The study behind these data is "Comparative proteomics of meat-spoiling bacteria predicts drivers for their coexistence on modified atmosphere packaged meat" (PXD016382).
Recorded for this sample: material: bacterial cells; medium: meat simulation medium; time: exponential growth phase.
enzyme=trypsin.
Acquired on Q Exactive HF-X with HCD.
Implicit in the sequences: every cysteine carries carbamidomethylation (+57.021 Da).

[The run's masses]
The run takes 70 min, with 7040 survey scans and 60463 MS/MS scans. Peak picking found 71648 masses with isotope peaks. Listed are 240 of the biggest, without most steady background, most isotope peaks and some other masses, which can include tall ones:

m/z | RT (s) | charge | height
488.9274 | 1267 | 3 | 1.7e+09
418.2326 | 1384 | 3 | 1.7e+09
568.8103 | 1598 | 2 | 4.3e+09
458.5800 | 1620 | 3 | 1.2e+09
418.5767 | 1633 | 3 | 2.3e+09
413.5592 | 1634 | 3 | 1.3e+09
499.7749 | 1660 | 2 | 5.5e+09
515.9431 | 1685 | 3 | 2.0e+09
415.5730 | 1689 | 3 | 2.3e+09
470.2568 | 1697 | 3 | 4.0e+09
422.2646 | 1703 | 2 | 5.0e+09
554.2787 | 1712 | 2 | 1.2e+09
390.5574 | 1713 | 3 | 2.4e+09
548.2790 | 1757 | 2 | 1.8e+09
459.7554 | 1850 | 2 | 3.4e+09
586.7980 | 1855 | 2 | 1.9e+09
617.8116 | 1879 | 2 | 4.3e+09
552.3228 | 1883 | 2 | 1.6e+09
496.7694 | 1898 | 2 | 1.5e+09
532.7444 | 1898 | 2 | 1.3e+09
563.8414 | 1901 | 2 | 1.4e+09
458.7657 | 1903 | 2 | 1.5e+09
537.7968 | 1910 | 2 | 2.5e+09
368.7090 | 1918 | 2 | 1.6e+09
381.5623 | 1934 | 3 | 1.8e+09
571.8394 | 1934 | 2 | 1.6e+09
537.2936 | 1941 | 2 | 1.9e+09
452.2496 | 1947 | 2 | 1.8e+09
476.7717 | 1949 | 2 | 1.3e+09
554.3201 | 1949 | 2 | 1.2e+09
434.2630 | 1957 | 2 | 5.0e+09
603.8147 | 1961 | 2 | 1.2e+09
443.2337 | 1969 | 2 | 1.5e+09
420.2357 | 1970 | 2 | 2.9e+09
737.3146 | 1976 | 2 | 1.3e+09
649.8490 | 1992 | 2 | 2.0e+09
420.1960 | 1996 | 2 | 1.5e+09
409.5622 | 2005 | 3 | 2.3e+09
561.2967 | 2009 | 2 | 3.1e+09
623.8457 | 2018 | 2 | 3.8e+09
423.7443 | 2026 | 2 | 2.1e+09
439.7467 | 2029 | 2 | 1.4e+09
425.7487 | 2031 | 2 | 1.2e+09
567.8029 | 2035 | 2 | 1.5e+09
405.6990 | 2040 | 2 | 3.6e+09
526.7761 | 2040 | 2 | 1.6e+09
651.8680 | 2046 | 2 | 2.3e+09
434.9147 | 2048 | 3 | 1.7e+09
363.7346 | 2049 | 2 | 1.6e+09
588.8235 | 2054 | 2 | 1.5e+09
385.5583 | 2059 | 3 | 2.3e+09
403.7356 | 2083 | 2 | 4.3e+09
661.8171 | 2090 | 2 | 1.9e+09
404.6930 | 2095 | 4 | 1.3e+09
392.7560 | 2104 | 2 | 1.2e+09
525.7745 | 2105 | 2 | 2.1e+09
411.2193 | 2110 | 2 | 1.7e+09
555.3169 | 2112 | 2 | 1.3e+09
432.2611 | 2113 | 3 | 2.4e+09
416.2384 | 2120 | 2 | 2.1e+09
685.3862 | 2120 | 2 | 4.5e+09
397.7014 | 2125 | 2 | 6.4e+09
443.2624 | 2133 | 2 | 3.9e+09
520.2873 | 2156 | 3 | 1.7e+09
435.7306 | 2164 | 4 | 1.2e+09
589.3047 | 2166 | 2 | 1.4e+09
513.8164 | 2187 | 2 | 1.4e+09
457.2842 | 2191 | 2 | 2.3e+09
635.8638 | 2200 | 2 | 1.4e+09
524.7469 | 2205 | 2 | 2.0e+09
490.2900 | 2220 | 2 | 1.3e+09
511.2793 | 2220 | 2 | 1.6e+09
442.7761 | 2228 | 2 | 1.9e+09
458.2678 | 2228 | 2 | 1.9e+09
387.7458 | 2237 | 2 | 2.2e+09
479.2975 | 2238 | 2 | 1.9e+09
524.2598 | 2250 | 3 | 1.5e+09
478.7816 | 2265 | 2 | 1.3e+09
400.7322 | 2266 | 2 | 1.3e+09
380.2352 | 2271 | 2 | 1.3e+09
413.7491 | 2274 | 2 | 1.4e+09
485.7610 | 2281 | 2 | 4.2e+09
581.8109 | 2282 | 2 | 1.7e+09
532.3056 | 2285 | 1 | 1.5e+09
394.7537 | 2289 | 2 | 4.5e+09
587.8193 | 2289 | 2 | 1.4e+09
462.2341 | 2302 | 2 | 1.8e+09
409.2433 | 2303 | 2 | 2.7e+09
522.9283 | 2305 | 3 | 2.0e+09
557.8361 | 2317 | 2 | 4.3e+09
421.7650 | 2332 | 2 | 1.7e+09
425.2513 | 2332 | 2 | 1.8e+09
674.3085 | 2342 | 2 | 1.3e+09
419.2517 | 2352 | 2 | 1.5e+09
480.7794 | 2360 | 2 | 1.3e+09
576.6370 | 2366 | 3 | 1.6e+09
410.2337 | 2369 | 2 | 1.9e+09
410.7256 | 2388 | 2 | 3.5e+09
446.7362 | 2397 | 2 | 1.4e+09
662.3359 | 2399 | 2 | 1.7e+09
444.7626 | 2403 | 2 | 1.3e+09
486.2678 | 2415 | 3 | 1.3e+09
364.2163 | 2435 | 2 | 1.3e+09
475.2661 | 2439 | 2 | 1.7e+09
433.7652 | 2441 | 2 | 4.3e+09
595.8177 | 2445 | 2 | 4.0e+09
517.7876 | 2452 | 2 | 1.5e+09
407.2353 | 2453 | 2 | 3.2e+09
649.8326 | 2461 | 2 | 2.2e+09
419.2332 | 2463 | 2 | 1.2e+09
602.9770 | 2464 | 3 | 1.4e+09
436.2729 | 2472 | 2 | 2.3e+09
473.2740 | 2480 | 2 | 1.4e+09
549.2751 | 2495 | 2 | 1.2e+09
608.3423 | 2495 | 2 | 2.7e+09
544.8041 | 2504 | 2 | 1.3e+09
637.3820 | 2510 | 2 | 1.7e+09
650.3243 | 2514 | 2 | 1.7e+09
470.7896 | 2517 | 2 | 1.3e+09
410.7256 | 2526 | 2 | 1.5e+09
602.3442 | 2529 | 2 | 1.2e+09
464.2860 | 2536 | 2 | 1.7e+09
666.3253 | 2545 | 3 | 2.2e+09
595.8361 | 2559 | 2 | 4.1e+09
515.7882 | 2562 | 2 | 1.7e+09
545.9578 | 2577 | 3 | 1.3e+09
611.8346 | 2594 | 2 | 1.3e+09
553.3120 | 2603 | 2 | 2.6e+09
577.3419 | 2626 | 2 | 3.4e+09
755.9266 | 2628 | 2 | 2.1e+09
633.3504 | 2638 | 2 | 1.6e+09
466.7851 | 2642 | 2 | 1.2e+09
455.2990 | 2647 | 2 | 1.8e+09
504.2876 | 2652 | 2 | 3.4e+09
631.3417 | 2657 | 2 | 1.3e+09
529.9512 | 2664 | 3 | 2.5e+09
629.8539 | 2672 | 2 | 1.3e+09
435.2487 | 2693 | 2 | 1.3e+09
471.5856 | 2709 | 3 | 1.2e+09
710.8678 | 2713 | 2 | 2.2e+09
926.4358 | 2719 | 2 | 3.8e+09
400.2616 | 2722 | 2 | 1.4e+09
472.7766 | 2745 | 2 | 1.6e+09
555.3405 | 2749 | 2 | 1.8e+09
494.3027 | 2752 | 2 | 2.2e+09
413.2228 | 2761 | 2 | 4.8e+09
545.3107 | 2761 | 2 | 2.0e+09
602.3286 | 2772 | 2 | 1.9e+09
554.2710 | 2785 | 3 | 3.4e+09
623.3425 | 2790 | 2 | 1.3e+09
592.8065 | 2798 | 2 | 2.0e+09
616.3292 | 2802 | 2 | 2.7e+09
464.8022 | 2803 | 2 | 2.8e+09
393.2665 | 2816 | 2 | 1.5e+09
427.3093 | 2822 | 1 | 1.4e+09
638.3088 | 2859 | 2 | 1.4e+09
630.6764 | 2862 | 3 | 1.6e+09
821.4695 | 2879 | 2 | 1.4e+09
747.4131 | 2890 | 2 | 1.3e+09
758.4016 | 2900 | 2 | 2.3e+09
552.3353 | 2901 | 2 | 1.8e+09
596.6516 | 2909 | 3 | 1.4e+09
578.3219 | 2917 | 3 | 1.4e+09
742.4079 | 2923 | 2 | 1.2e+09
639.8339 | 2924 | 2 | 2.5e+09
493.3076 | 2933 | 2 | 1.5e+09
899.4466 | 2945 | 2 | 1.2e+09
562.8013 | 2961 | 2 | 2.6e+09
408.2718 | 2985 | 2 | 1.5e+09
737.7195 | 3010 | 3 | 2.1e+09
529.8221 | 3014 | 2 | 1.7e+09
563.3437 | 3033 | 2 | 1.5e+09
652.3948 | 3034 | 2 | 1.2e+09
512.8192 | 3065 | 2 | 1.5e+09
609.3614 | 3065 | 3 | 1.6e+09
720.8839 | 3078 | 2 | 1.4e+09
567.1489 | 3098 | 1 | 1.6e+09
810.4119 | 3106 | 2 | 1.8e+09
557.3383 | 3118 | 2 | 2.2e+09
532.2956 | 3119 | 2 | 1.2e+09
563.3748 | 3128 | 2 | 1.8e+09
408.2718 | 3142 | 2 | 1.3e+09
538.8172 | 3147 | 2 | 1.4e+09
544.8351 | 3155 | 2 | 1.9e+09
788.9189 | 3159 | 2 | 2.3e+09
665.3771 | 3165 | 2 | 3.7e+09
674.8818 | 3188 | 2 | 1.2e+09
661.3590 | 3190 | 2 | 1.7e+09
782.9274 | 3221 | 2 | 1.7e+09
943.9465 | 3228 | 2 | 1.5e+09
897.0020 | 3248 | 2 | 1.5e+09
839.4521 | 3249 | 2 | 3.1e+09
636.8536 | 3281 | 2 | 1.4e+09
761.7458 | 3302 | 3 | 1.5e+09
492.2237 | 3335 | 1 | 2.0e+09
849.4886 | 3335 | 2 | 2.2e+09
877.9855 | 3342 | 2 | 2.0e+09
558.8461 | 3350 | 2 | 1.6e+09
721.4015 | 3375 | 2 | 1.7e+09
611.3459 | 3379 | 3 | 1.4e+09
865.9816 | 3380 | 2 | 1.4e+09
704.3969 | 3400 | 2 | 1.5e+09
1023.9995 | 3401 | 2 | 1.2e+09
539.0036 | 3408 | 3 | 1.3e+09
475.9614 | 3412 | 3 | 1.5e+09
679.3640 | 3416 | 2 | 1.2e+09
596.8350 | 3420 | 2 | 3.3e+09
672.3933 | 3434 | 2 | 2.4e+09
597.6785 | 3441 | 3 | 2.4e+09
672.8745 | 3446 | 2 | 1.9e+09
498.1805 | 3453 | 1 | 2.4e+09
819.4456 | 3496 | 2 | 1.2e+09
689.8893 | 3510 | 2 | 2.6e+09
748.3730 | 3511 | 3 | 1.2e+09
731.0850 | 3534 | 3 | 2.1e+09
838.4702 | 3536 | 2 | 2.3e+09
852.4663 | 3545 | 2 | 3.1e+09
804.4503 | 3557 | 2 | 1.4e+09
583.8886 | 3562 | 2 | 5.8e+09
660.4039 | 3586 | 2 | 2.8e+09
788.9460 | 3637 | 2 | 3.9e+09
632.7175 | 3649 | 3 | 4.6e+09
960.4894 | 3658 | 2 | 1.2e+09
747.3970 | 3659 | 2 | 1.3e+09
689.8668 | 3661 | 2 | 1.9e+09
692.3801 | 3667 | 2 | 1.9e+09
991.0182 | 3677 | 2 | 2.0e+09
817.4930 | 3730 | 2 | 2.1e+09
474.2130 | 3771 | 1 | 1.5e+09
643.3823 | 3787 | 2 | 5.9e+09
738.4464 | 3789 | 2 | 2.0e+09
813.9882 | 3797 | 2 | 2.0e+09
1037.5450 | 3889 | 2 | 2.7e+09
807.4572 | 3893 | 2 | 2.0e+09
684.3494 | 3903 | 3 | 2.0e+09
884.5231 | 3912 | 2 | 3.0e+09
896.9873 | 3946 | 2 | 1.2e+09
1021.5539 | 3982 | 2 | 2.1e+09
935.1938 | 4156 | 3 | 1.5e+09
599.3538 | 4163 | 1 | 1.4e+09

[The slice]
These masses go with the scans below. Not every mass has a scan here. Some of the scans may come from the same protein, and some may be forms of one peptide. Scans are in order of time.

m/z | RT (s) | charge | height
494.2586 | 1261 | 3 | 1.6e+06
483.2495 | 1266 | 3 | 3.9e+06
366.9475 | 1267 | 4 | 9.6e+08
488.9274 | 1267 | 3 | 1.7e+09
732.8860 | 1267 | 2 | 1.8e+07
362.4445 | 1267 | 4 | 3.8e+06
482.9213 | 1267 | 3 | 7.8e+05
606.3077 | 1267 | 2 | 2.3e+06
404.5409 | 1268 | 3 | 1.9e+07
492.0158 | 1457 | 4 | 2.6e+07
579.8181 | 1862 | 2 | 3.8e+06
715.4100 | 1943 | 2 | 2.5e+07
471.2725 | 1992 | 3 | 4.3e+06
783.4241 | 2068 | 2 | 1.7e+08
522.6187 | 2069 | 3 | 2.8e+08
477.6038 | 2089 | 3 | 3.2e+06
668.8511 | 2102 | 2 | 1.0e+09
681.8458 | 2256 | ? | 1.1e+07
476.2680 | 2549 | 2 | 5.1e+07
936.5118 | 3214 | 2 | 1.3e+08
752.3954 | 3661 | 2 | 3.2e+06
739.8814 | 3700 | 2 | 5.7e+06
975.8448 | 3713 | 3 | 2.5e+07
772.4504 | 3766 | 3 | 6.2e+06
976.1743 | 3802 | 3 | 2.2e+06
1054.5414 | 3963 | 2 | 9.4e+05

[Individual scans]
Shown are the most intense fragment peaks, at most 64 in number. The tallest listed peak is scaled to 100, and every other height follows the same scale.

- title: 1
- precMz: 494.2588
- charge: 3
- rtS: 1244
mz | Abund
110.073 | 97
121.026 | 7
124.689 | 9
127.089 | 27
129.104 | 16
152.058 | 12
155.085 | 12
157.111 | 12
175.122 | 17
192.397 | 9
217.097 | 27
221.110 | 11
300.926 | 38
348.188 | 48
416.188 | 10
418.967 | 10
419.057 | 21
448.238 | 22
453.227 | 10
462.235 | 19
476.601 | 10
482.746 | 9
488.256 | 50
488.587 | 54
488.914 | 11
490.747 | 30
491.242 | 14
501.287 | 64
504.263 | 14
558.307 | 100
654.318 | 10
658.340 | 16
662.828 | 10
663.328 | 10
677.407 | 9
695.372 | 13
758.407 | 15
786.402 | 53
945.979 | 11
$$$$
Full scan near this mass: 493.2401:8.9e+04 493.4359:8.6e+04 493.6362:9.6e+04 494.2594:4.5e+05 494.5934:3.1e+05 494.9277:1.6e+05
Ranking:
#1 RP(+15.99)YAPGQHGPTQR (confidence 40%)
#2 RPYAP(+15.99)GQHGPTQR (confidence 10%)
Too few site-determining ions to place the modification firmly.
Matched peaks, assuming the first: 110.073 -> imm(H), 127.089 -> internal PG-CO, 155.085 -> internal PG, 157.111 -> y1-H2O, 175.122 -> y1, 348.188 -> y6++, 453.227 -> b8-H2O++, 462.235 -> b8++, 488.256 -> precursor-H2O+++, 488.587 -> precursor-NH3+++, 490.747 -> b9++, 501.287 -> y4, 504.263 -> b4, 558.307 -> y5, 654.318 -> y12-NH3++, 658.340 -> b6, 662.828 -> y12++, 663.328 -> y12++ M+1, 695.372 -> y6, 758.407 -> a7, 786.402 -> b7

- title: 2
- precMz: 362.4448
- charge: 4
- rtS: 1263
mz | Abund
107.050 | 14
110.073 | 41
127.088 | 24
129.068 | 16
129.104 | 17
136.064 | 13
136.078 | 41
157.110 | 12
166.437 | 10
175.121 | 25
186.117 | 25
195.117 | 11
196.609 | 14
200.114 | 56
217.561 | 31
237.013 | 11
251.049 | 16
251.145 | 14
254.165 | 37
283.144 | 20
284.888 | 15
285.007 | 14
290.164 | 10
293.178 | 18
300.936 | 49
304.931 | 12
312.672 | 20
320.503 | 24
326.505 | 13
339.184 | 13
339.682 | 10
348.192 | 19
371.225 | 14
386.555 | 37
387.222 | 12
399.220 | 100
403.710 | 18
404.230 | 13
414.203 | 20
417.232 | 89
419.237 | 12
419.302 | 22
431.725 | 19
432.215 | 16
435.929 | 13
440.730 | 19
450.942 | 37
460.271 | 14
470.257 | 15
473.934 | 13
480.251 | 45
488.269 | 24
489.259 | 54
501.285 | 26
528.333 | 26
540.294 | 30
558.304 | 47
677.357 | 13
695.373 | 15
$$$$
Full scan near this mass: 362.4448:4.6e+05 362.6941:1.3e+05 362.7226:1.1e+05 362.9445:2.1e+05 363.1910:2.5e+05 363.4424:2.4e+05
Ranking: unassigned

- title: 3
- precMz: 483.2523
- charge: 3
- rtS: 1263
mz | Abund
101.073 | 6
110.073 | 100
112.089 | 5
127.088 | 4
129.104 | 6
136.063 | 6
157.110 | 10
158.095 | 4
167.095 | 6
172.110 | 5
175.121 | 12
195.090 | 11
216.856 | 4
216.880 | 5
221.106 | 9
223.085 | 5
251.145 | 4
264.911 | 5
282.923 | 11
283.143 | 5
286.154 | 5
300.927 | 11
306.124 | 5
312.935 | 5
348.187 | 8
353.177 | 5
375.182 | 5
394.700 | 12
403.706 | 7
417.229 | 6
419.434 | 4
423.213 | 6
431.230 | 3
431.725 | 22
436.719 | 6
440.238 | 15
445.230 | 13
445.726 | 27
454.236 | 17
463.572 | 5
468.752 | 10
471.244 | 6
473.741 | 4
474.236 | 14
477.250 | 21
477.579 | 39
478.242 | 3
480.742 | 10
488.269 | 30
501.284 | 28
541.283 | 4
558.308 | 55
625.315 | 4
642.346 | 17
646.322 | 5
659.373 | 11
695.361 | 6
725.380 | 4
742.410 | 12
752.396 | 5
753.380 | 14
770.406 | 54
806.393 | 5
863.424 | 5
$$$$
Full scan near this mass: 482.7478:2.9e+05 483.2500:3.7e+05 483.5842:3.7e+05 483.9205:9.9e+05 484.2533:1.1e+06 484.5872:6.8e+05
Ranking:
#1 RPYAPGQ(-17.03)HGPTQR (confidence 90%)
Matched peaks: 101.073 -> imm(Q), 110.073 -> imm(H), 112.089 -> imm(R-NH3), 157.110 -> y1-H2O, 158.095 -> y1-NH3, 167.095 -> internal HG-CO, 175.121 -> y1, 195.090 -> internal HG, 251.145 -> y4++, 286.154 -> y2-NH3, 306.124 -> internal GQ(-17.03)H, 348.187 -> y6++, 394.700 -> y7-H2O++, 403.706 -> y7++, 417.229 -> b3, 423.213 -> y8-H2O++, 436.719 -> b8-H2O++, 445.726 -> b8++, 471.244 -> b4-NH3, 474.236 -> b9++, 477.250 -> precursor-H2O+++, 477.579 -> precursor-NH3+++, 480.742 -> y9++, 488.269 -> b4, 501.284 -> y4, 541.283 -> y5-NH3, 558.308 -> y5, 625.315 -> b6-NH3, 642.346 -> b6, 646.322 -> y12++, 695.361 -> y6, 725.380 -> a7, 753.380 -> b7, 806.393 -> y7, 863.424 -> y8

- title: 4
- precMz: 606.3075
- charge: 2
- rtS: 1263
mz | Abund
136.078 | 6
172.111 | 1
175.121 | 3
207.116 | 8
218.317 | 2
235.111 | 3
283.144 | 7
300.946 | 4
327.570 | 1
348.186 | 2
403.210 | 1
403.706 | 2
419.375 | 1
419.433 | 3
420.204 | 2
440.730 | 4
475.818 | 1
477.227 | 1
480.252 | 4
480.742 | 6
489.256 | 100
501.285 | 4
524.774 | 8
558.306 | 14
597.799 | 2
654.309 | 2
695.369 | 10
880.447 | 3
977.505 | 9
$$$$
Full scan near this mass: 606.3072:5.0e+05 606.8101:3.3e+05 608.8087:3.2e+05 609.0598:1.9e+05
Relative to scan 3, the neutral mass is about 236.13 Da lighter. The two peak together, so the shorter may have broken off the longer in the ion source. Recurring here: that scan's y1, y4, y5, y6 and y6++.
Ranking:
#1 YAPGQHGPTQR (confidence 99%)
Matched peaks: 136.078 -> imm(Y), 175.121 -> y1, 207.116 -> a2, 235.111 -> b2, 283.144 -> internal PGQ, 348.186 -> y6++, 403.210 -> y7-H2O++, 403.706 -> y7-NH3++, 420.204 -> internal PGQH, 440.730 -> y8++, 477.227 -> internal PGQHG, 480.252 -> y9-H2O++, 480.742 -> y9-NH3++, 489.256 -> y9++, 501.285 -> y4, 524.774 -> y10++, 558.306 -> y5, 597.799 -> precursor-NH3++, 654.309 -> b6, 695.369 -> y6, 880.447 -> y8, 977.505 -> y9

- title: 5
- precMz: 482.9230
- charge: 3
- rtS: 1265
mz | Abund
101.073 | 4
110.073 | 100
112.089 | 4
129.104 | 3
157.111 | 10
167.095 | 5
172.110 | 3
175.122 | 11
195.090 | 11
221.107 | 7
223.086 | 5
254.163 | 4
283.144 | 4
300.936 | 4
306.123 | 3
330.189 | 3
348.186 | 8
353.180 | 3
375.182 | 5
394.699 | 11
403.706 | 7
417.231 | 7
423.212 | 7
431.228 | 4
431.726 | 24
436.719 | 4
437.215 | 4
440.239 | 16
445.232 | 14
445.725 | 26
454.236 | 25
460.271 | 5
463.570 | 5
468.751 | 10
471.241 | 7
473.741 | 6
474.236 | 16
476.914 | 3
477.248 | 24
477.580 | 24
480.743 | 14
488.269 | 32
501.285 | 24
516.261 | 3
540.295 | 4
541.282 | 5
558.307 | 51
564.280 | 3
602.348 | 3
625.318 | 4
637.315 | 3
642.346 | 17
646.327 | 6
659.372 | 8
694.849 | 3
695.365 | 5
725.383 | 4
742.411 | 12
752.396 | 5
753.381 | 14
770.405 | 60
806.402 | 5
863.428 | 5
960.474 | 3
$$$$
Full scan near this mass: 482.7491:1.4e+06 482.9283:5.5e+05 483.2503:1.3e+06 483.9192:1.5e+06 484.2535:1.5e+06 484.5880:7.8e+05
Ranking: no reliable match

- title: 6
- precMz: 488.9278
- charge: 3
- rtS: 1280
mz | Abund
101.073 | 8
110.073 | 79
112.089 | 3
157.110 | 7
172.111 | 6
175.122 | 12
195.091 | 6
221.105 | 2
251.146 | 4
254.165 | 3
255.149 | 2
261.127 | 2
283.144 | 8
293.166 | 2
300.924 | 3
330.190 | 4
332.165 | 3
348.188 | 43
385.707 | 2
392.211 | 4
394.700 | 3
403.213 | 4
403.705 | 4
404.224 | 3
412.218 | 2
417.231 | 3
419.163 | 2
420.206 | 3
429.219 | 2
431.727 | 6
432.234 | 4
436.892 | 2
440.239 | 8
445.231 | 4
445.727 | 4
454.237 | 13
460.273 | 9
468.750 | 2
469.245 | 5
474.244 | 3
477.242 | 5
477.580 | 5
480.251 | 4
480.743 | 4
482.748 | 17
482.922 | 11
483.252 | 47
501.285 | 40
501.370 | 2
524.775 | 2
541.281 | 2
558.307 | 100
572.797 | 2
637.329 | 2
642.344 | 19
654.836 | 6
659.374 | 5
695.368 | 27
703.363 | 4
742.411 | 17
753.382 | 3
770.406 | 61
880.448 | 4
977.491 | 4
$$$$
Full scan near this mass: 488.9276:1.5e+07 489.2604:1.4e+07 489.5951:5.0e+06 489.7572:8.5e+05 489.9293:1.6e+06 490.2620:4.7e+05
Against scan 3, the neutral mass is about 17.03 Da heavier. Shared peaks include that scan's b3, b6, y1, y4, y4++, y5, y6 and y6++. Moved by the same mass, divided by the ion's charge: scan 3's b7 to 770.406, b8++ to 454.237, b9++ to 482.748, y7++ to 412.218, y8 to 880.448.
Ranking:
#1 RPYAPGQHGPTQR (confidence 99%)
Matched peaks: 101.073 -> imm(Q), 110.073 -> imm(H), 112.089 -> imm(R-NH3), 157.110 -> y1-H2O, 175.122 -> y1, 195.091 -> internal HG, 251.146 -> y4++, 254.165 -> b2, 261.127 -> internal PY, 283.144 -> internal PGQ, 293.166 -> b5++, 332.165 -> internal PYA, 348.188 -> y6++, 385.707 -> b7++, 403.213 -> y7-H2O++, 403.705 -> y7-NH3++, 412.218 -> y7++, 417.231 -> b3, 420.206 -> internal PGQH, 429.219 -> internal PYAP, 431.727 -> y8-H2O++, 436.892 -> y12+++, 445.231 -> b8-H2O++, 445.727 -> b8-NH3++, 454.237 -> b8++, 480.251 -> y9-H2O++, 480.743 -> y9-NH3++, 482.748 -> b9++, 482.922 -> precursor-H2O+++, 483.252 -> precursor-NH3+++, 501.285 -> y4, 524.775 -> y10++, 541.281 -> y5-NH3, 558.307 -> y5, 572.797 -> b11-H2O++, 642.344 -> b6, 654.836 -> y12++, 695.368 -> y6, 742.411 -> a7, 753.382 -> b7-NH3, 770.406 -> b7, 880.448 -> y8

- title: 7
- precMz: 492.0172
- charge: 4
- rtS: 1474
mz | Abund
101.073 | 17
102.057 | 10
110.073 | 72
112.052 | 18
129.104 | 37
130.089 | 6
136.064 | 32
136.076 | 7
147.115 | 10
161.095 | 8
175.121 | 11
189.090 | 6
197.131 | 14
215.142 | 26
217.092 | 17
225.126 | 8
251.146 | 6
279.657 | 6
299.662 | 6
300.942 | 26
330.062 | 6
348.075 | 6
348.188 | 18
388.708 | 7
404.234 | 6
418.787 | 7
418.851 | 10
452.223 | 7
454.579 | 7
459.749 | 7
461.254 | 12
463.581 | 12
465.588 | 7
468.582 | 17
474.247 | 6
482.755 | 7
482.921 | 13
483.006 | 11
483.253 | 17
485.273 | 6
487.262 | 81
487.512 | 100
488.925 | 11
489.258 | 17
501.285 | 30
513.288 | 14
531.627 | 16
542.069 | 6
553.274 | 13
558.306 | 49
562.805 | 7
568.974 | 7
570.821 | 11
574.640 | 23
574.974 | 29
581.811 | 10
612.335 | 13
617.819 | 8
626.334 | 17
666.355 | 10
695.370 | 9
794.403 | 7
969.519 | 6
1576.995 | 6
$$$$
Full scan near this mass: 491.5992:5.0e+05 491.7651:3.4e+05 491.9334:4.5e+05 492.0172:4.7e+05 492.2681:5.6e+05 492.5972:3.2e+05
Ranking:
#1 ELEKRPYAPGQHGPTQR via the M+1 peak (confidence 99%)
Matched peaks: 101.073 -> imm(Q), 102.057 -> a1, 110.073 -> imm(H), 136.076 -> imm(Y), 175.121 -> y1, 215.142 -> a2, 225.126 -> b2-H2O, 251.146 -> y4++, 279.657 -> y5++, 348.188 -> y6++, 404.234 -> y3, 483.253 -> b4-NH3, 485.273 -> b8-H2O++, 487.262 -> precursor-H2O++++, 487.512 -> precursor-NH3++++, 488.925 -> y13+++, 489.258 -> y9++, 501.285 -> y4, 531.627 -> y14+++, 558.306 -> y5, 574.640 -> y15+++, 574.974 -> y15+++ M+1, 612.335 -> y16+++, 626.334 -> b11-H2O++, 695.370 -> y6, 969.519 -> b8-H2O

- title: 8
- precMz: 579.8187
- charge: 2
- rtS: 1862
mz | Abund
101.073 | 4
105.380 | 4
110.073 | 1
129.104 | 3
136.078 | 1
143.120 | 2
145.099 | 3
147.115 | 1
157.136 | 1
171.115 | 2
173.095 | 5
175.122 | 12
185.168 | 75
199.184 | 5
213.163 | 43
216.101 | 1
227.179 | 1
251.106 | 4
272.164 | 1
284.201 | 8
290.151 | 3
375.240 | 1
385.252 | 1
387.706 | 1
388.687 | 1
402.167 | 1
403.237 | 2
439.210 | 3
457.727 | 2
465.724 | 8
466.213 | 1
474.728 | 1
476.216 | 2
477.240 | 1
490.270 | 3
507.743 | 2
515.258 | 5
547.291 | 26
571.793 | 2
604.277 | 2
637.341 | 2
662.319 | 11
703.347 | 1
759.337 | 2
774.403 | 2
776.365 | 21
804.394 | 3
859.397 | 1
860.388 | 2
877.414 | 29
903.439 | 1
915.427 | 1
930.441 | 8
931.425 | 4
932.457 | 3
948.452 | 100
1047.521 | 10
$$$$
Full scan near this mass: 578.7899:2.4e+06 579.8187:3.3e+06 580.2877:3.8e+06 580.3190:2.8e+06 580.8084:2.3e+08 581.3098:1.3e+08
Ranking:
#1 LIQTVQGEDR (confidence 90%)
Matched peaks: 101.073 -> imm(Q), 175.122 -> y1, 199.184 -> a2, 227.179 -> b2, 290.151 -> y2, 402.167 -> y3-NH3, 457.727 -> y8-H2O++, 476.216 -> y4, 604.277 -> y5, 703.347 -> y6, 804.394 -> y7, 915.427 -> y8-NH3, 932.457 -> y8
Looks chimeric with: IVATNDGSLDR (2+), giving 213.163 -> b2, 284.201 -> b3, 385.252 -> b4, 403.237 -> y3, 490.270 -> y4, 547.291 -> y5, 662.319 -> y6, 776.365 -> y7, 877.414 -> y8, 948.452 -> y9, 1047.521 -> y10

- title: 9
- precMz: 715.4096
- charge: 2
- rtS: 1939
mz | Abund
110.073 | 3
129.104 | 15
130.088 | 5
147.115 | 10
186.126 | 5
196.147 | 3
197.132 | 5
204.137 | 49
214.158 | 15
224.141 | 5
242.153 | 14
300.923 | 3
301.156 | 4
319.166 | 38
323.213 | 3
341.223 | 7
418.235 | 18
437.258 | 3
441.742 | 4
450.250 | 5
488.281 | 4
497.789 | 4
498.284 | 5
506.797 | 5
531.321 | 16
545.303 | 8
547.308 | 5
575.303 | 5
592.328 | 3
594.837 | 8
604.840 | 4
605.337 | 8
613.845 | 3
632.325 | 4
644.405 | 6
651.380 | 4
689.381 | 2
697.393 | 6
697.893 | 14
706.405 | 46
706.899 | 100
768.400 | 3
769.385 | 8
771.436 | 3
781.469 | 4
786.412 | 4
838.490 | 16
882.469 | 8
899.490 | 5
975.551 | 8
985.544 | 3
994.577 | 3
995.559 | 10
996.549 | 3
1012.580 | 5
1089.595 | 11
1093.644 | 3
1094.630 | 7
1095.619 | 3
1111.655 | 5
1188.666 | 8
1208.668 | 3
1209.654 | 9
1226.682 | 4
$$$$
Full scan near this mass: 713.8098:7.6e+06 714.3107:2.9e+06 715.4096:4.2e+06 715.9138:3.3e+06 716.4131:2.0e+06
Ranking:
#1 QLVNHGHILVDGK (confidence 99%)
Matched peaks: 110.073 -> imm(H), 129.104 -> y1-H2O, 130.088 -> y1-NH3, 147.115 -> y1, 186.126 -> y2-H2O, 204.137 -> y2, 214.158 -> a2, 224.141 -> b2-H2O, 242.153 -> b2, 301.156 -> y3-H2O, 319.166 -> y3, 323.213 -> b3-H2O, 341.223 -> b3, 418.235 -> y4, 437.258 -> b4-H2O, 441.742 -> b8-NH3++, 450.250 -> b8++, 488.281 -> y9++, 497.789 -> b9-H2O++, 498.284 -> b9-NH3++, 506.797 -> b9++, 531.321 -> y5, 545.303 -> y10++, 575.303 -> b5-NH3, 592.328 -> b5, 594.837 -> y11++, 604.840 -> b11-H2O++, 605.337 -> b11-NH3++, 613.845 -> b11++, 632.325 -> b6-NH3, 644.405 -> y6, 651.380 -> y12++, 706.405 -> precursor-H2O++, 706.899 -> precursor-NH3++, 768.400 -> b7-H2O, 769.385 -> b7-NH3, 781.469 -> y7, 786.412 -> b7, 838.490 -> y8, 882.469 -> b8-NH3, 899.490 -> b8, 975.551 -> y9, 994.577 -> b9-H2O, 995.559 -> b9-NH3, 1012.580 -> b9, 1089.595 -> y10, 1093.644 -> b10-H2O, 1094.630 -> b10-NH3, 1111.655 -> b10, 1188.666 -> y11, 1208.668 -> b11-H2O, 1209.654 -> b11-NH3, 1226.682 -> b11

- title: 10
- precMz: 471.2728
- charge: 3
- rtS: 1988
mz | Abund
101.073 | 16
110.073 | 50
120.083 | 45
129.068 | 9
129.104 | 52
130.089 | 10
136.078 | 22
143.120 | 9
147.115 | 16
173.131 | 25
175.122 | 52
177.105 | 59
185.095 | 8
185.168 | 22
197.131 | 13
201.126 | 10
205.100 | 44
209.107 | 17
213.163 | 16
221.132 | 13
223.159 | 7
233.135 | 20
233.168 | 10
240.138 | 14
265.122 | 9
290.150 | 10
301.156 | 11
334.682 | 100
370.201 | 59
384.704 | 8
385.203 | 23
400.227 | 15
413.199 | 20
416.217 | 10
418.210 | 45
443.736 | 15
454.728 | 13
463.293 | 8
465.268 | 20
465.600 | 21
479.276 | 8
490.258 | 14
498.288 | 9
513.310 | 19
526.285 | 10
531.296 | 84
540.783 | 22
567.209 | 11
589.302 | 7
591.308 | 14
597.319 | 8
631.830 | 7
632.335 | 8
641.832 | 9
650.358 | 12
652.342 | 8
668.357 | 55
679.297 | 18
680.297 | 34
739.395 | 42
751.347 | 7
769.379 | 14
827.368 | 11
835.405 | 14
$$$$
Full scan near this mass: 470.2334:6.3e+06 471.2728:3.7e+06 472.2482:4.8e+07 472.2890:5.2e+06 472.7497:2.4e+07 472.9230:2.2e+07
Ranking:
#1 QLVNHGHILVD(-18.01)GK (confidence 40%)
Matched peaks: 101.073 -> a1, 110.073 -> imm(H), 129.104 -> y1-H2O, 130.089 -> y1-NH3, 147.115 -> y1, 301.156 -> y3, 384.704 -> b7-H2O++, 400.227 -> y4, 465.268 -> precursor-H2O+++, 465.600 -> precursor-NH3+++, 479.276 -> y9++, 498.288 -> b9-NH3++, 513.310 -> y5

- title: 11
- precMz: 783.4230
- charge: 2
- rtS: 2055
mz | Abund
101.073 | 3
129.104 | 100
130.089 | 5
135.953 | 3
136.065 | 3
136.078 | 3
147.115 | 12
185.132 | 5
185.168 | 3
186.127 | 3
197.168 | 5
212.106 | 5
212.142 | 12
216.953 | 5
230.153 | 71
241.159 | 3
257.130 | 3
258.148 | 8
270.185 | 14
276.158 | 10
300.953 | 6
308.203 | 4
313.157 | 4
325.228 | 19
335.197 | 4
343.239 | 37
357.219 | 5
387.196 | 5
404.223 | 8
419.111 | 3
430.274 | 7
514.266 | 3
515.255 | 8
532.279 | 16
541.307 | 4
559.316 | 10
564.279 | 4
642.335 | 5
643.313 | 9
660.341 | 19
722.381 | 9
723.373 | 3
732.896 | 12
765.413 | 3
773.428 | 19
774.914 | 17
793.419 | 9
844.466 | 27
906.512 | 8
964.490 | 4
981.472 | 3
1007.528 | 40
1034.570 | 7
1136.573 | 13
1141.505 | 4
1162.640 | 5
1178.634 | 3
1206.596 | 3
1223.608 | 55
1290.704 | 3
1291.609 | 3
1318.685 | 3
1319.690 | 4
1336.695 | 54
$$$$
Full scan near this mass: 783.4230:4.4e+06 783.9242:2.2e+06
Ranking:
#1 TKLSEYALQQQEK (confidence 99%)
Matched peaks: 101.073 -> imm(Q), 129.104 -> y1-H2O, 130.089 -> y1-NH3, 136.078 -> imm(Y), 147.115 -> y1, 185.132 -> internal AL, 212.142 -> b2-H2O, 230.153 -> b2, 257.130 -> internal QQ, 258.148 -> y2-H2O, 276.158 -> y2, 325.228 -> b3-H2O, 343.239 -> b3, 387.196 -> y3-NH3, 404.223 -> y3, 430.274 -> b4, 514.266 -> y4-H2O, 515.255 -> y4-NH3, 532.279 -> y4, 541.307 -> b5-H2O, 559.316 -> b5, 642.335 -> y5-H2O, 643.313 -> y5-NH3, 660.341 -> y5, 722.381 -> b6, 732.896 -> y12++, 773.428 -> y6, 774.914 -> precursor-NH3++, 793.419 -> b7, 844.466 -> y7, 906.512 -> b8, 1007.528 -> y8, 1034.570 -> b9, 1136.573 -> y9, 1223.608 -> y10, 1318.685 -> y11-H2O, 1319.690 -> y11-H2O M+1, 1336.695 -> y11

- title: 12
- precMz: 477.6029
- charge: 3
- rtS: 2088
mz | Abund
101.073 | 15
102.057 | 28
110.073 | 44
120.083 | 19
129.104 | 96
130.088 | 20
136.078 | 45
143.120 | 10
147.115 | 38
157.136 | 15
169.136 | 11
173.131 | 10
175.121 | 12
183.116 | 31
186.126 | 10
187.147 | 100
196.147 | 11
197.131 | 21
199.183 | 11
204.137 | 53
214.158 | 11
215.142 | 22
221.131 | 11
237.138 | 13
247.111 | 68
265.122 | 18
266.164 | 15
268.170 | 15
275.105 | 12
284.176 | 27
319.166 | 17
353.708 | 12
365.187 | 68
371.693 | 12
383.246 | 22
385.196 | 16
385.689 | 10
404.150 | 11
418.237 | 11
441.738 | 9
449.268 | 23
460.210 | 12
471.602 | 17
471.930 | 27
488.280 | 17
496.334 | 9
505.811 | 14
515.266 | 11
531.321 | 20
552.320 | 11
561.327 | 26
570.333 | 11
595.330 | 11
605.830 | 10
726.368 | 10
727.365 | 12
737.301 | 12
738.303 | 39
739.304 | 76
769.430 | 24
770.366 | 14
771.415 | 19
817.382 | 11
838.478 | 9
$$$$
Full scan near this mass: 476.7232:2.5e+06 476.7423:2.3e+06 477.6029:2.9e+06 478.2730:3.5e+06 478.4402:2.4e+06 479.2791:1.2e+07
Against scan 9, the neutral mass is about 0.98 Da heavier. The peaks in common include scan 9's y1, y2, y3, y4, y5 and y9++. Shifted by that mass, divided by the ion's charge: scan 9's y11++ to 595.330.
Ranking:
#1 QLVN(+0.98)HGHILVDGK (confidence 95%)
Matched peaks: 101.073 -> a1, 110.073 -> imm(H), 129.104 -> y1-H2O, 130.088 -> y1-NH3, 147.115 -> y1, 186.126 -> y2-H2O, 204.137 -> y2, 214.158 -> a2, 266.164 -> y5++, 319.166 -> y3, 385.196 -> b7-H2O++, 385.689 -> b7-NH3++, 418.237 -> y4, 441.738 -> b8-H2O++, 471.602 -> precursor-H2O+++, 471.930 -> precursor-NH3+++, 488.280 -> y9++, 531.321 -> y5, 595.330 -> y11++, 770.366 -> b7-NH3

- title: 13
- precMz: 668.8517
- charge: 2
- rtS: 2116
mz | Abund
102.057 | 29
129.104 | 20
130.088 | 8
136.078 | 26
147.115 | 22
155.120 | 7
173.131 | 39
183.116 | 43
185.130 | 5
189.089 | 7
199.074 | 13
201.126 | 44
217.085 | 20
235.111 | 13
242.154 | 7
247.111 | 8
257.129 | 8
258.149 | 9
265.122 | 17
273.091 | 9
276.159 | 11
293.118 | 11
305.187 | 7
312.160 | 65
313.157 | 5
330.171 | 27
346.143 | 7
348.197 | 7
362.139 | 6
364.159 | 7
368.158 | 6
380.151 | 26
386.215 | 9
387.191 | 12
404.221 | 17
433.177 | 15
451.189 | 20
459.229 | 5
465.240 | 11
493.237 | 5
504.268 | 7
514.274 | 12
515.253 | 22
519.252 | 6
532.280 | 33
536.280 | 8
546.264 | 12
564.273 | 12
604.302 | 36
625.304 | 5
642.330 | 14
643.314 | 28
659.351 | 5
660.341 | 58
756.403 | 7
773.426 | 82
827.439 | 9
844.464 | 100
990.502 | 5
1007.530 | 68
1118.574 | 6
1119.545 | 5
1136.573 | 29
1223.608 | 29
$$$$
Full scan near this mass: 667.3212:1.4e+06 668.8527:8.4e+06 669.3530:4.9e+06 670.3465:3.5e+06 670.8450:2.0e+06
Against scan 11, this peptide measures about 229.14 Da lighter. Recurring here: that scan's y3, y4, y5, y6, y7, y8, y9 and y10. Shifted by that mass: scan 11's b4 to 201.126 (b2 here), b5 to 330.171 (b3 here), b6 to 493.237 (b4 here), b7 to 564.273 (b5 here).
Ranking:
#1 LSEYALQQQEK (confidence 99%)
Matched peaks: 102.057 -> imm(E), 129.104 -> y1-H2O, 130.088 -> y1-NH3, 136.078 -> imm(Y), 147.115 -> y1, 173.131 -> a2, 183.116 -> b2-H2O, 185.130 -> internal AL, 189.089 -> internal SE-CO, 199.074 -> internal SE-H2O, 201.126 -> b2, 217.085 -> internal SE, 235.111 -> internal YA, 242.154 -> internal LQ, 257.129 -> internal QQ, 258.149 -> y2-H2O, 265.122 -> internal EY-CO, 276.159 -> y2, 293.118 -> internal EY, 312.160 -> b3-H2O, 330.171 -> b3, 348.197 -> internal YAL, 362.139 -> internal SEY-H2O, 380.151 -> internal SEY, 387.191 -> y3-NH3, 404.221 -> y3, 451.189 -> internal SEYA, 465.240 -> a4, 493.237 -> b4, 504.268 -> y8++, 514.274 -> y4-H2O, 515.253 -> y4-NH3, 532.280 -> y4, 536.280 -> a5, 546.264 -> b5-H2O, 564.273 -> b5, 642.330 -> y5-H2O, 643.314 -> y5-NH3, 659.351 -> b6-H2O, 660.341 -> y5, 756.403 -> y6-NH3, 773.426 -> y6, 827.439 -> y7-NH3, 844.464 -> y7, 990.502 -> y8-NH3, 1007.530 -> y8, 1119.545 -> y9-NH3, 1136.573 -> y9, 1223.608 -> y10

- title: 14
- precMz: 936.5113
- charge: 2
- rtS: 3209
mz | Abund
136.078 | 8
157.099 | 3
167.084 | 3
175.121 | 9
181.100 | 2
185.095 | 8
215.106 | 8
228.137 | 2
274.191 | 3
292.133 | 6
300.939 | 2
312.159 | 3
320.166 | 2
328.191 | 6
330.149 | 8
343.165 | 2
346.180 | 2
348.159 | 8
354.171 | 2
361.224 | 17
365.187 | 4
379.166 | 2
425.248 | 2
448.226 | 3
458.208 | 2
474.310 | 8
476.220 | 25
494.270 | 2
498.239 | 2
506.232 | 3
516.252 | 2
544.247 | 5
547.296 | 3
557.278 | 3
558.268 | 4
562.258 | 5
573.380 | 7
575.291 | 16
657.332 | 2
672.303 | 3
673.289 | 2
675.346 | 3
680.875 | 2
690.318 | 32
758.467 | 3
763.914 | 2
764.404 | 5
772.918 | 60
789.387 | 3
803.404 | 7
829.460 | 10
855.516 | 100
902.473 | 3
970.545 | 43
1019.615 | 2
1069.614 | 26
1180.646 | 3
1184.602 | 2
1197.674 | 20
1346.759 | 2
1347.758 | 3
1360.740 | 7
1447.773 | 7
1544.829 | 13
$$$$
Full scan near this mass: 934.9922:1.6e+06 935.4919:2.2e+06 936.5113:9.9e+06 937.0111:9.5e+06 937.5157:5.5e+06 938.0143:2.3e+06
Ranking:
#1 VDIPSYQVDPGQVISVR (confidence 99%)
Matched peaks: 136.078 -> imm(Y), 157.099 -> internal PS-CO, 167.084 -> internal PS-H2O, 175.121 -> y1, 185.095 -> internal PS, 215.106 -> b2, 228.137 -> internal QV, 274.191 -> y2, 292.133 -> internal YQ, 312.159 -> internal VDP, 328.191 -> b3, 330.149 -> internal PSY-H2O, 343.165 -> internal QVD, 348.159 -> internal PSY, 361.224 -> y3, 379.166 -> internal SYQ, 425.248 -> b4, 474.310 -> y4, 476.220 -> internal PSYQ, 494.270 -> b5-H2O, 506.232 -> internal YQVD, 573.380 -> y5, 575.291 -> internal PSYQV, 657.332 -> b6-H2O, 675.346 -> b6, 680.875 -> y12++, 690.318 -> internal PSYQVD, 758.467 -> y7, 763.914 -> y14-H2O++, 764.404 -> y14-NH3++, 772.918 -> y14++, 803.404 -> b7, 829.460 -> y15++, 855.516 -> y8, 902.473 -> b8, 970.545 -> y9, 1069.614 -> y10, 1180.646 -> y11-NH3, 1197.674 -> y11, 1360.740 -> y12, 1447.773 -> y13, 1544.829 -> y14

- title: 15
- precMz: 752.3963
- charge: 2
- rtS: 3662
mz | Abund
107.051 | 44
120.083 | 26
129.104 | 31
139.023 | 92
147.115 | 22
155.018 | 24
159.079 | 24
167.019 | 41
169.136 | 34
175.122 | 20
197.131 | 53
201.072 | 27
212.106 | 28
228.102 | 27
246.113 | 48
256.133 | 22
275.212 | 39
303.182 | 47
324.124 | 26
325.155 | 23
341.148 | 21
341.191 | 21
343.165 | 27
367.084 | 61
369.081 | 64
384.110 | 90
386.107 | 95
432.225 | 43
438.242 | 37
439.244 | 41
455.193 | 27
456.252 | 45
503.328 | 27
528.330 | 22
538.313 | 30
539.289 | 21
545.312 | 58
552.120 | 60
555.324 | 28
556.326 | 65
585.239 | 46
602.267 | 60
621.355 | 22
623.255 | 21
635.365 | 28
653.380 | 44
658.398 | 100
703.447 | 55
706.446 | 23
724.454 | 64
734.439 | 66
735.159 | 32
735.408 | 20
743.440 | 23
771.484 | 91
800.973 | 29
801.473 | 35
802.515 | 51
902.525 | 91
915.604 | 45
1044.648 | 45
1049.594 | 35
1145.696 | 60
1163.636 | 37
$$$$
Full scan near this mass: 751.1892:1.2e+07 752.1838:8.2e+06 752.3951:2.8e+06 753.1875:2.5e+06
Ranking:
#1 (+26.02)-QGENFMILLEQR (confidence 90%)
Matched peaks: 120.083 -> imm(F), 175.122 -> y1, 212.106 -> b2, 303.182 -> y2, 324.124 -> b3-NH3, 341.148 -> b3, 432.225 -> y3, 455.193 -> b4, 545.312 -> y4, 585.239 -> b5-NH3, 602.267 -> b5, 658.398 -> y5, 771.484 -> y6, 902.525 -> y7, 1049.594 -> y8, 1163.636 -> y9

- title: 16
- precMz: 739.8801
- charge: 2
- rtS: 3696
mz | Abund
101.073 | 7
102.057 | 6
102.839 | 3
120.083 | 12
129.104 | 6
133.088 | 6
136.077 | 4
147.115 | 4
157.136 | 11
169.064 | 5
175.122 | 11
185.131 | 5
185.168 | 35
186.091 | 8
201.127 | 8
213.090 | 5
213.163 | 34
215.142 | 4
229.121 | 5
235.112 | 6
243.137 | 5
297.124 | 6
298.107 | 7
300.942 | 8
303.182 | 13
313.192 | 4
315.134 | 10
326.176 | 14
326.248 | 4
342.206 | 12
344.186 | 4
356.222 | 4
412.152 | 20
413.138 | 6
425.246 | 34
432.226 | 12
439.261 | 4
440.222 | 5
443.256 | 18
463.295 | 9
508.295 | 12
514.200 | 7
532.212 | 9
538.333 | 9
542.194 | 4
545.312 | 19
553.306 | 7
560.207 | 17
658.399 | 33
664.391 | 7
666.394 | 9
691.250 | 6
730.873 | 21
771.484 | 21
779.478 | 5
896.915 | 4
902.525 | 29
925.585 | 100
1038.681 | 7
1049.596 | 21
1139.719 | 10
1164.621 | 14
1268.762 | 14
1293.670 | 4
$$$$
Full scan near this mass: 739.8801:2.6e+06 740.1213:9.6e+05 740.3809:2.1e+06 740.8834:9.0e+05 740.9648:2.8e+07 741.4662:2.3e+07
Relative to scan 15, this peptide measures about 25.03 Da lighter. Shared peaks include that scan's y1, y2, y3, y4, y5, y6, y7 and y8.
Ranking:
#1 QGEN(+0.98)FMILLEQR (confidence 99%)
Matched peaks: 101.073 -> a1, 102.057 -> imm(E), 120.083 -> imm(F), 169.064 -> b2-NH3, 175.122 -> y1, 186.091 -> b2, 297.124 -> b3-H2O, 298.107 -> b3-NH3, 303.182 -> y2, 315.134 -> b3, 356.222 -> internal LLE, 412.152 -> b4-H2O, 413.138 -> b4-NH3, 432.226 -> y3, 443.256 -> y7-NH3++, 545.312 -> y4, 560.207 -> b5-NH3, 658.399 -> y5, 691.250 -> b6-NH3, 730.873 -> precursor-H2O++, 771.484 -> y6, 902.525 -> y7, 1049.596 -> y8, 1164.621 -> y9, 1293.670 -> y10

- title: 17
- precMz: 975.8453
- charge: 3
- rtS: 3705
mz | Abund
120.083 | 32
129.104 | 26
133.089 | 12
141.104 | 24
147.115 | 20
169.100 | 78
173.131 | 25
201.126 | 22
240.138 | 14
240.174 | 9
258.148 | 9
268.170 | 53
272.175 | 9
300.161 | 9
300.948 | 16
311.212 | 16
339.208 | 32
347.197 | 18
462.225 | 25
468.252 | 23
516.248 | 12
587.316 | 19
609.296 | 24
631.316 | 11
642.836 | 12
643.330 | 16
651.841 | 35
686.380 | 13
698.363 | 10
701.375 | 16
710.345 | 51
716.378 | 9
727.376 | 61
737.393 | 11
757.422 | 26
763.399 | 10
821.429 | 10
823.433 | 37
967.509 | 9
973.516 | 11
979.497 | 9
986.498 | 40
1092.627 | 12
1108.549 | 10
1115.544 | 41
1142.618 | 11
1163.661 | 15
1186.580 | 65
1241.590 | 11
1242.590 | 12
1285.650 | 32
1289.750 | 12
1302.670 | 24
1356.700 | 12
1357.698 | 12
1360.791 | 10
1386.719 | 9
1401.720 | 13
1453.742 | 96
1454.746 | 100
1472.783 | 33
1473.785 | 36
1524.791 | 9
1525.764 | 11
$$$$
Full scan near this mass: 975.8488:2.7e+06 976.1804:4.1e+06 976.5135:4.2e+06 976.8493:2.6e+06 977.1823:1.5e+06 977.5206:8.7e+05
Ranking:
#1 SLNNSSIKESLEVAPAVAEYLTFDAEK (confidence 99%)
Matched peaks: 120.083 -> imm(F), 129.104 -> y1-H2O, 141.104 -> internal AP-CO, 147.115 -> y1, 169.100 -> internal AP, 173.131 -> a2, 201.126 -> b2, 240.138 -> internal APA, 258.148 -> y2-H2O, 268.170 -> internal VAP, 300.161 -> internal EVA, 339.208 -> internal VAPA, 347.197 -> y3, 462.225 -> y4, 468.252 -> internal PAVAE, 516.248 -> b5, 587.316 -> b11++, 609.296 -> y5, 631.316 -> internal PAVAEY, 642.836 -> b12-H2O++, 643.330 -> y11++, 651.841 -> b12++, 698.363 -> b7-H2O, 701.375 -> b13++, 710.345 -> y6, 727.376 -> y13++, 823.433 -> y7, 973.516 -> b9, 986.498 -> y8, 1115.544 -> y9, 1186.580 -> y10, 1285.650 -> y11, 1302.670 -> b12, 1356.700 -> y12, 1357.698 -> y12 M+1, 1453.742 -> y13, 1454.746 -> y13 M+1, 1472.783 -> b14, 1473.785 -> b14 M+1, 1524.791 -> y14

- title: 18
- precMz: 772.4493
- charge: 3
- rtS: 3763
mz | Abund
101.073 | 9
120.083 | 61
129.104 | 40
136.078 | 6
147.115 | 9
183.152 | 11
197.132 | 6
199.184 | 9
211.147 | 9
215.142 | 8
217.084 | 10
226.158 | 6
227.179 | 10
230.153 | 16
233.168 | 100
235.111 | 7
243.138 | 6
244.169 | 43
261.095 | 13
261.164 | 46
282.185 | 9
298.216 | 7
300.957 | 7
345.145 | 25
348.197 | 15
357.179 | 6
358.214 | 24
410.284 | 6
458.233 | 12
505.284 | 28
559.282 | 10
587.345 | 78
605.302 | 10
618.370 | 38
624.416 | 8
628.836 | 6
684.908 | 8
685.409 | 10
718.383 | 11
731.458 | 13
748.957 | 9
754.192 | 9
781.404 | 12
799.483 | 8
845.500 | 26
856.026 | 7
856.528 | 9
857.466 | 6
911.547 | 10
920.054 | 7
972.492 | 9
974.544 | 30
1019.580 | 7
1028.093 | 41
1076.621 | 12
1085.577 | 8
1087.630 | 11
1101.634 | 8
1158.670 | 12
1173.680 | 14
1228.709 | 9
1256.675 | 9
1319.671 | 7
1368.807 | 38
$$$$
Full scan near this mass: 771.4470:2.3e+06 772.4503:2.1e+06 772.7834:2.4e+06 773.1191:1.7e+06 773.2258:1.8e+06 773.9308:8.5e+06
Ranking:
#1 LFSEQITKPLAIENLLFNPK (confidence 99%)
Matched peaks: 101.073 -> imm(Q), 120.083 -> imm(F), 129.104 -> y1-H2O, 147.115 -> y1, 183.152 -> internal PL-CO, 197.132 -> internal IT-H2O, 199.184 -> internal LL-CO, 211.147 -> internal PL, 215.142 -> internal IT, 217.084 -> internal SE, 226.158 -> y2-H2O, 227.179 -> internal LL, 230.153 -> internal TK, 233.168 -> a2, 235.111 -> internal FS, 243.138 -> internal IE, 244.169 -> y2, 261.164 -> b2, 282.185 -> internal PLA, 298.216 -> internal LAI, 345.145 -> internal SEQ, 348.197 -> b3, 357.179 -> internal IEN, 358.214 -> y3, 410.284 -> internal KPLA, 458.233 -> internal SEQI, 505.284 -> y4, 605.302 -> b5, 618.370 -> y5, 684.908 -> y12++, 685.409 -> y12++ M+1, 718.383 -> b6, 731.458 -> y6, 748.957 -> y13++, 799.483 -> y14++, 845.500 -> y7, 856.026 -> y15++, 856.528 -> y15++ M+1, 911.547 -> y16-NH3++, 920.054 -> y16++, 974.544 -> y8, 1019.580 -> y18-NH3++, 1028.093 -> y18++, 1087.630 -> y9, 1101.634 -> y19++, 1158.670 -> y10, 1228.709 -> b11, 1368.807 -> y12

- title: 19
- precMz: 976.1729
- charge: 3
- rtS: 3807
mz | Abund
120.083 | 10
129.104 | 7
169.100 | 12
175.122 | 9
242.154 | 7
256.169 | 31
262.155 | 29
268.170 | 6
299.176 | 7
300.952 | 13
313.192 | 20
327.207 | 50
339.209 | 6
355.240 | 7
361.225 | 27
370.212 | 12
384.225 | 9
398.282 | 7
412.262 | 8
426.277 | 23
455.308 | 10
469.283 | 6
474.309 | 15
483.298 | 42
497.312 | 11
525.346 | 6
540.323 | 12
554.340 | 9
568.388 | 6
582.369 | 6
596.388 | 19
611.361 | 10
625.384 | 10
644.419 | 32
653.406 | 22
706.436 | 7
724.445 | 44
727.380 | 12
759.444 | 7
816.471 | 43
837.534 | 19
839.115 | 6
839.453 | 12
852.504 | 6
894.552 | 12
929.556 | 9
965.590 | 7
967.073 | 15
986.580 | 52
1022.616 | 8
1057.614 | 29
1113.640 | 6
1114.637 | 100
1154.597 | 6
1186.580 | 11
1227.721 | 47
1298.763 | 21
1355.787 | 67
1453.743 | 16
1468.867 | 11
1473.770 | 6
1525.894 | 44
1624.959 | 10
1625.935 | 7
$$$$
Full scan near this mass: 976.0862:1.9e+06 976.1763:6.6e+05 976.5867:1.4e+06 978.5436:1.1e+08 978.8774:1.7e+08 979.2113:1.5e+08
Ranking: not identified

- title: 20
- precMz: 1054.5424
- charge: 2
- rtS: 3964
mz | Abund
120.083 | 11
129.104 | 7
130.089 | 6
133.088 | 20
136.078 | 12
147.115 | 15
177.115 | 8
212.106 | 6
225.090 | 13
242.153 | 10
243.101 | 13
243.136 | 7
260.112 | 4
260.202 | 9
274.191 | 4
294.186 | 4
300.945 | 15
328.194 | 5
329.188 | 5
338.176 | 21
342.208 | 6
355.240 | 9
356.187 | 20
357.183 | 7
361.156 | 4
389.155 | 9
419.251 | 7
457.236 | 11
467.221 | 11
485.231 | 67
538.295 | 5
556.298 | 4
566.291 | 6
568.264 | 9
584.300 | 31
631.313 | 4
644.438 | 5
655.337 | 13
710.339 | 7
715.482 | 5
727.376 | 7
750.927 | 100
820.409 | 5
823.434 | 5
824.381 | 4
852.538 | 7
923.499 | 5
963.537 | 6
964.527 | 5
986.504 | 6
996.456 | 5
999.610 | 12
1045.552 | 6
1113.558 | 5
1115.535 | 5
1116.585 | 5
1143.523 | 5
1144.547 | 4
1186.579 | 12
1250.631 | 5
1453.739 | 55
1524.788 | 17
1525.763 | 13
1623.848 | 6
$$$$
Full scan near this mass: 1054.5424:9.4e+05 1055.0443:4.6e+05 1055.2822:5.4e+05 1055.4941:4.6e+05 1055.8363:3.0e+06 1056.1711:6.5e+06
Compared with scan 17, this peptide measures about 817.44 Da lighter. The peaks in common include that scan's y1, y6, y8, y9, y10, y13, y13++ and y14. Moved by the same mass: scan 17's b12 to 485.231 (b4 here), b14 to 655.337 (b6 here).
Ranking:
#1 (+26.02)-ESLEVAPAVAEYLTFDAEK (confidence 85%)
Matched peaks: 120.083 -> imm(F), 129.104 -> y1-H2O, 130.089 -> y1-NH3, 136.078 -> imm(Y), 147.115 -> y1, 225.090 -> b2-H2O, 242.153 -> internal AVA, 243.101 -> b2, 243.136 -> internal LE, 328.194 -> a3, 329.188 -> y3-H2O, 338.176 -> b3-H2O, 342.208 -> internal LEV, 356.187 -> b3, 457.236 -> a4, 467.221 -> b4-H2O, 485.231 -> b4, 566.291 -> b5-H2O, 584.300 -> b5, 631.313 -> internal PAVAEY, 655.337 -> b6, 710.339 -> y6, 727.376 -> y13++, 823.434 -> b8, 986.504 -> y8, 1115.535 -> y9, 1186.579 -> y10, 1453.739 -> y13, 1524.788 -> y14, 1623.848 -> y15

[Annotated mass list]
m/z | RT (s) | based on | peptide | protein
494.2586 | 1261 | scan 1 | RP(+15.99)YAPGQHGPTQR (only a guess) | rpsD, if the peptide is right
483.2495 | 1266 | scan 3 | RPYAPGQ(-17.03)HGPTQR | rpsD
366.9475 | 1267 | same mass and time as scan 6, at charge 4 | RPYAPGQHGPTQR | rpsD
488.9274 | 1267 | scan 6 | RPYAPGQHGPTQR | rpsD
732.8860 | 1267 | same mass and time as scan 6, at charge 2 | RPYAPGQHGPTQR | rpsD
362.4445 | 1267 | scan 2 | unknown | -
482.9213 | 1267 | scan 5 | unknown | -
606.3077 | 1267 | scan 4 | YAPGQHGPTQR | rpsD
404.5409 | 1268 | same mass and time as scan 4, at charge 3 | YAPGQHGPTQR | rpsD
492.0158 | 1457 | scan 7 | ELEKRPYAPGQHGPTQR via the M+1 peak | rpsD
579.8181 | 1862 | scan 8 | LIQTVQGEDR | Beta-lactamase-related domain-containing protein (A0A1D2LFV7)
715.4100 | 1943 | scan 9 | QLVNHGHILVDGK | rpsD
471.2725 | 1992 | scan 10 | QLVNHGHILVD(-18.01)GK (only a guess) | rpsD, if the peptide is right
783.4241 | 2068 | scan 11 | TKLSEYALQQQEK | rpsD
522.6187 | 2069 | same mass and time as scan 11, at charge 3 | TKLSEYALQQQEK | rpsD
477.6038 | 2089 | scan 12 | QLVN(+0.98)HGHILVDGK | rpsD
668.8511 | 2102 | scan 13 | LSEYALQQQEK | rpsD
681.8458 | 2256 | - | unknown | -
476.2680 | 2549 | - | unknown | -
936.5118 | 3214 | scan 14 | VDIPSYQVDPGQVISVR | rpsD
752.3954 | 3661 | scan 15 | (+26.02)-QGENFMILLEQR | rpsD
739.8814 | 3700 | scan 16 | QGEN(+0.98)FMILLEQR | rpsD
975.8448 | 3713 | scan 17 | SLNNSSIKESLEVAPAVAEYLTFDAEK | rpsD
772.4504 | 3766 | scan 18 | LFSEQITKPLAIENLLFNPK | Beta-lactamase-related domain-containing protein (A0A1D2LFV7)
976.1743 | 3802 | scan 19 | unknown | -
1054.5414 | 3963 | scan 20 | (+26.02)-ESLEVAPAVAEYLTFDAEK | rpsD

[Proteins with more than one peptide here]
- Scans 3, 4, 6, 7, 9, 11, 12, 13, 14, 15, 16, 17 and 20: 10 peptides of Small ribosomal subunit protein uS4 (rpsD, A0A1D2KMZ7). These scans cover residues 25-54, 82-93, 112-124, 126-142 and 145-171 of its 200 residues. Scans 1 and 10 may belong here too.
- Scans 8 and 18: 2 peptides of Beta-lactamase-related domain-containing protein (CNY62_10170, A0A1D2LFV7). These scans cover residues 164-183 and 253-262 of its 332 residues.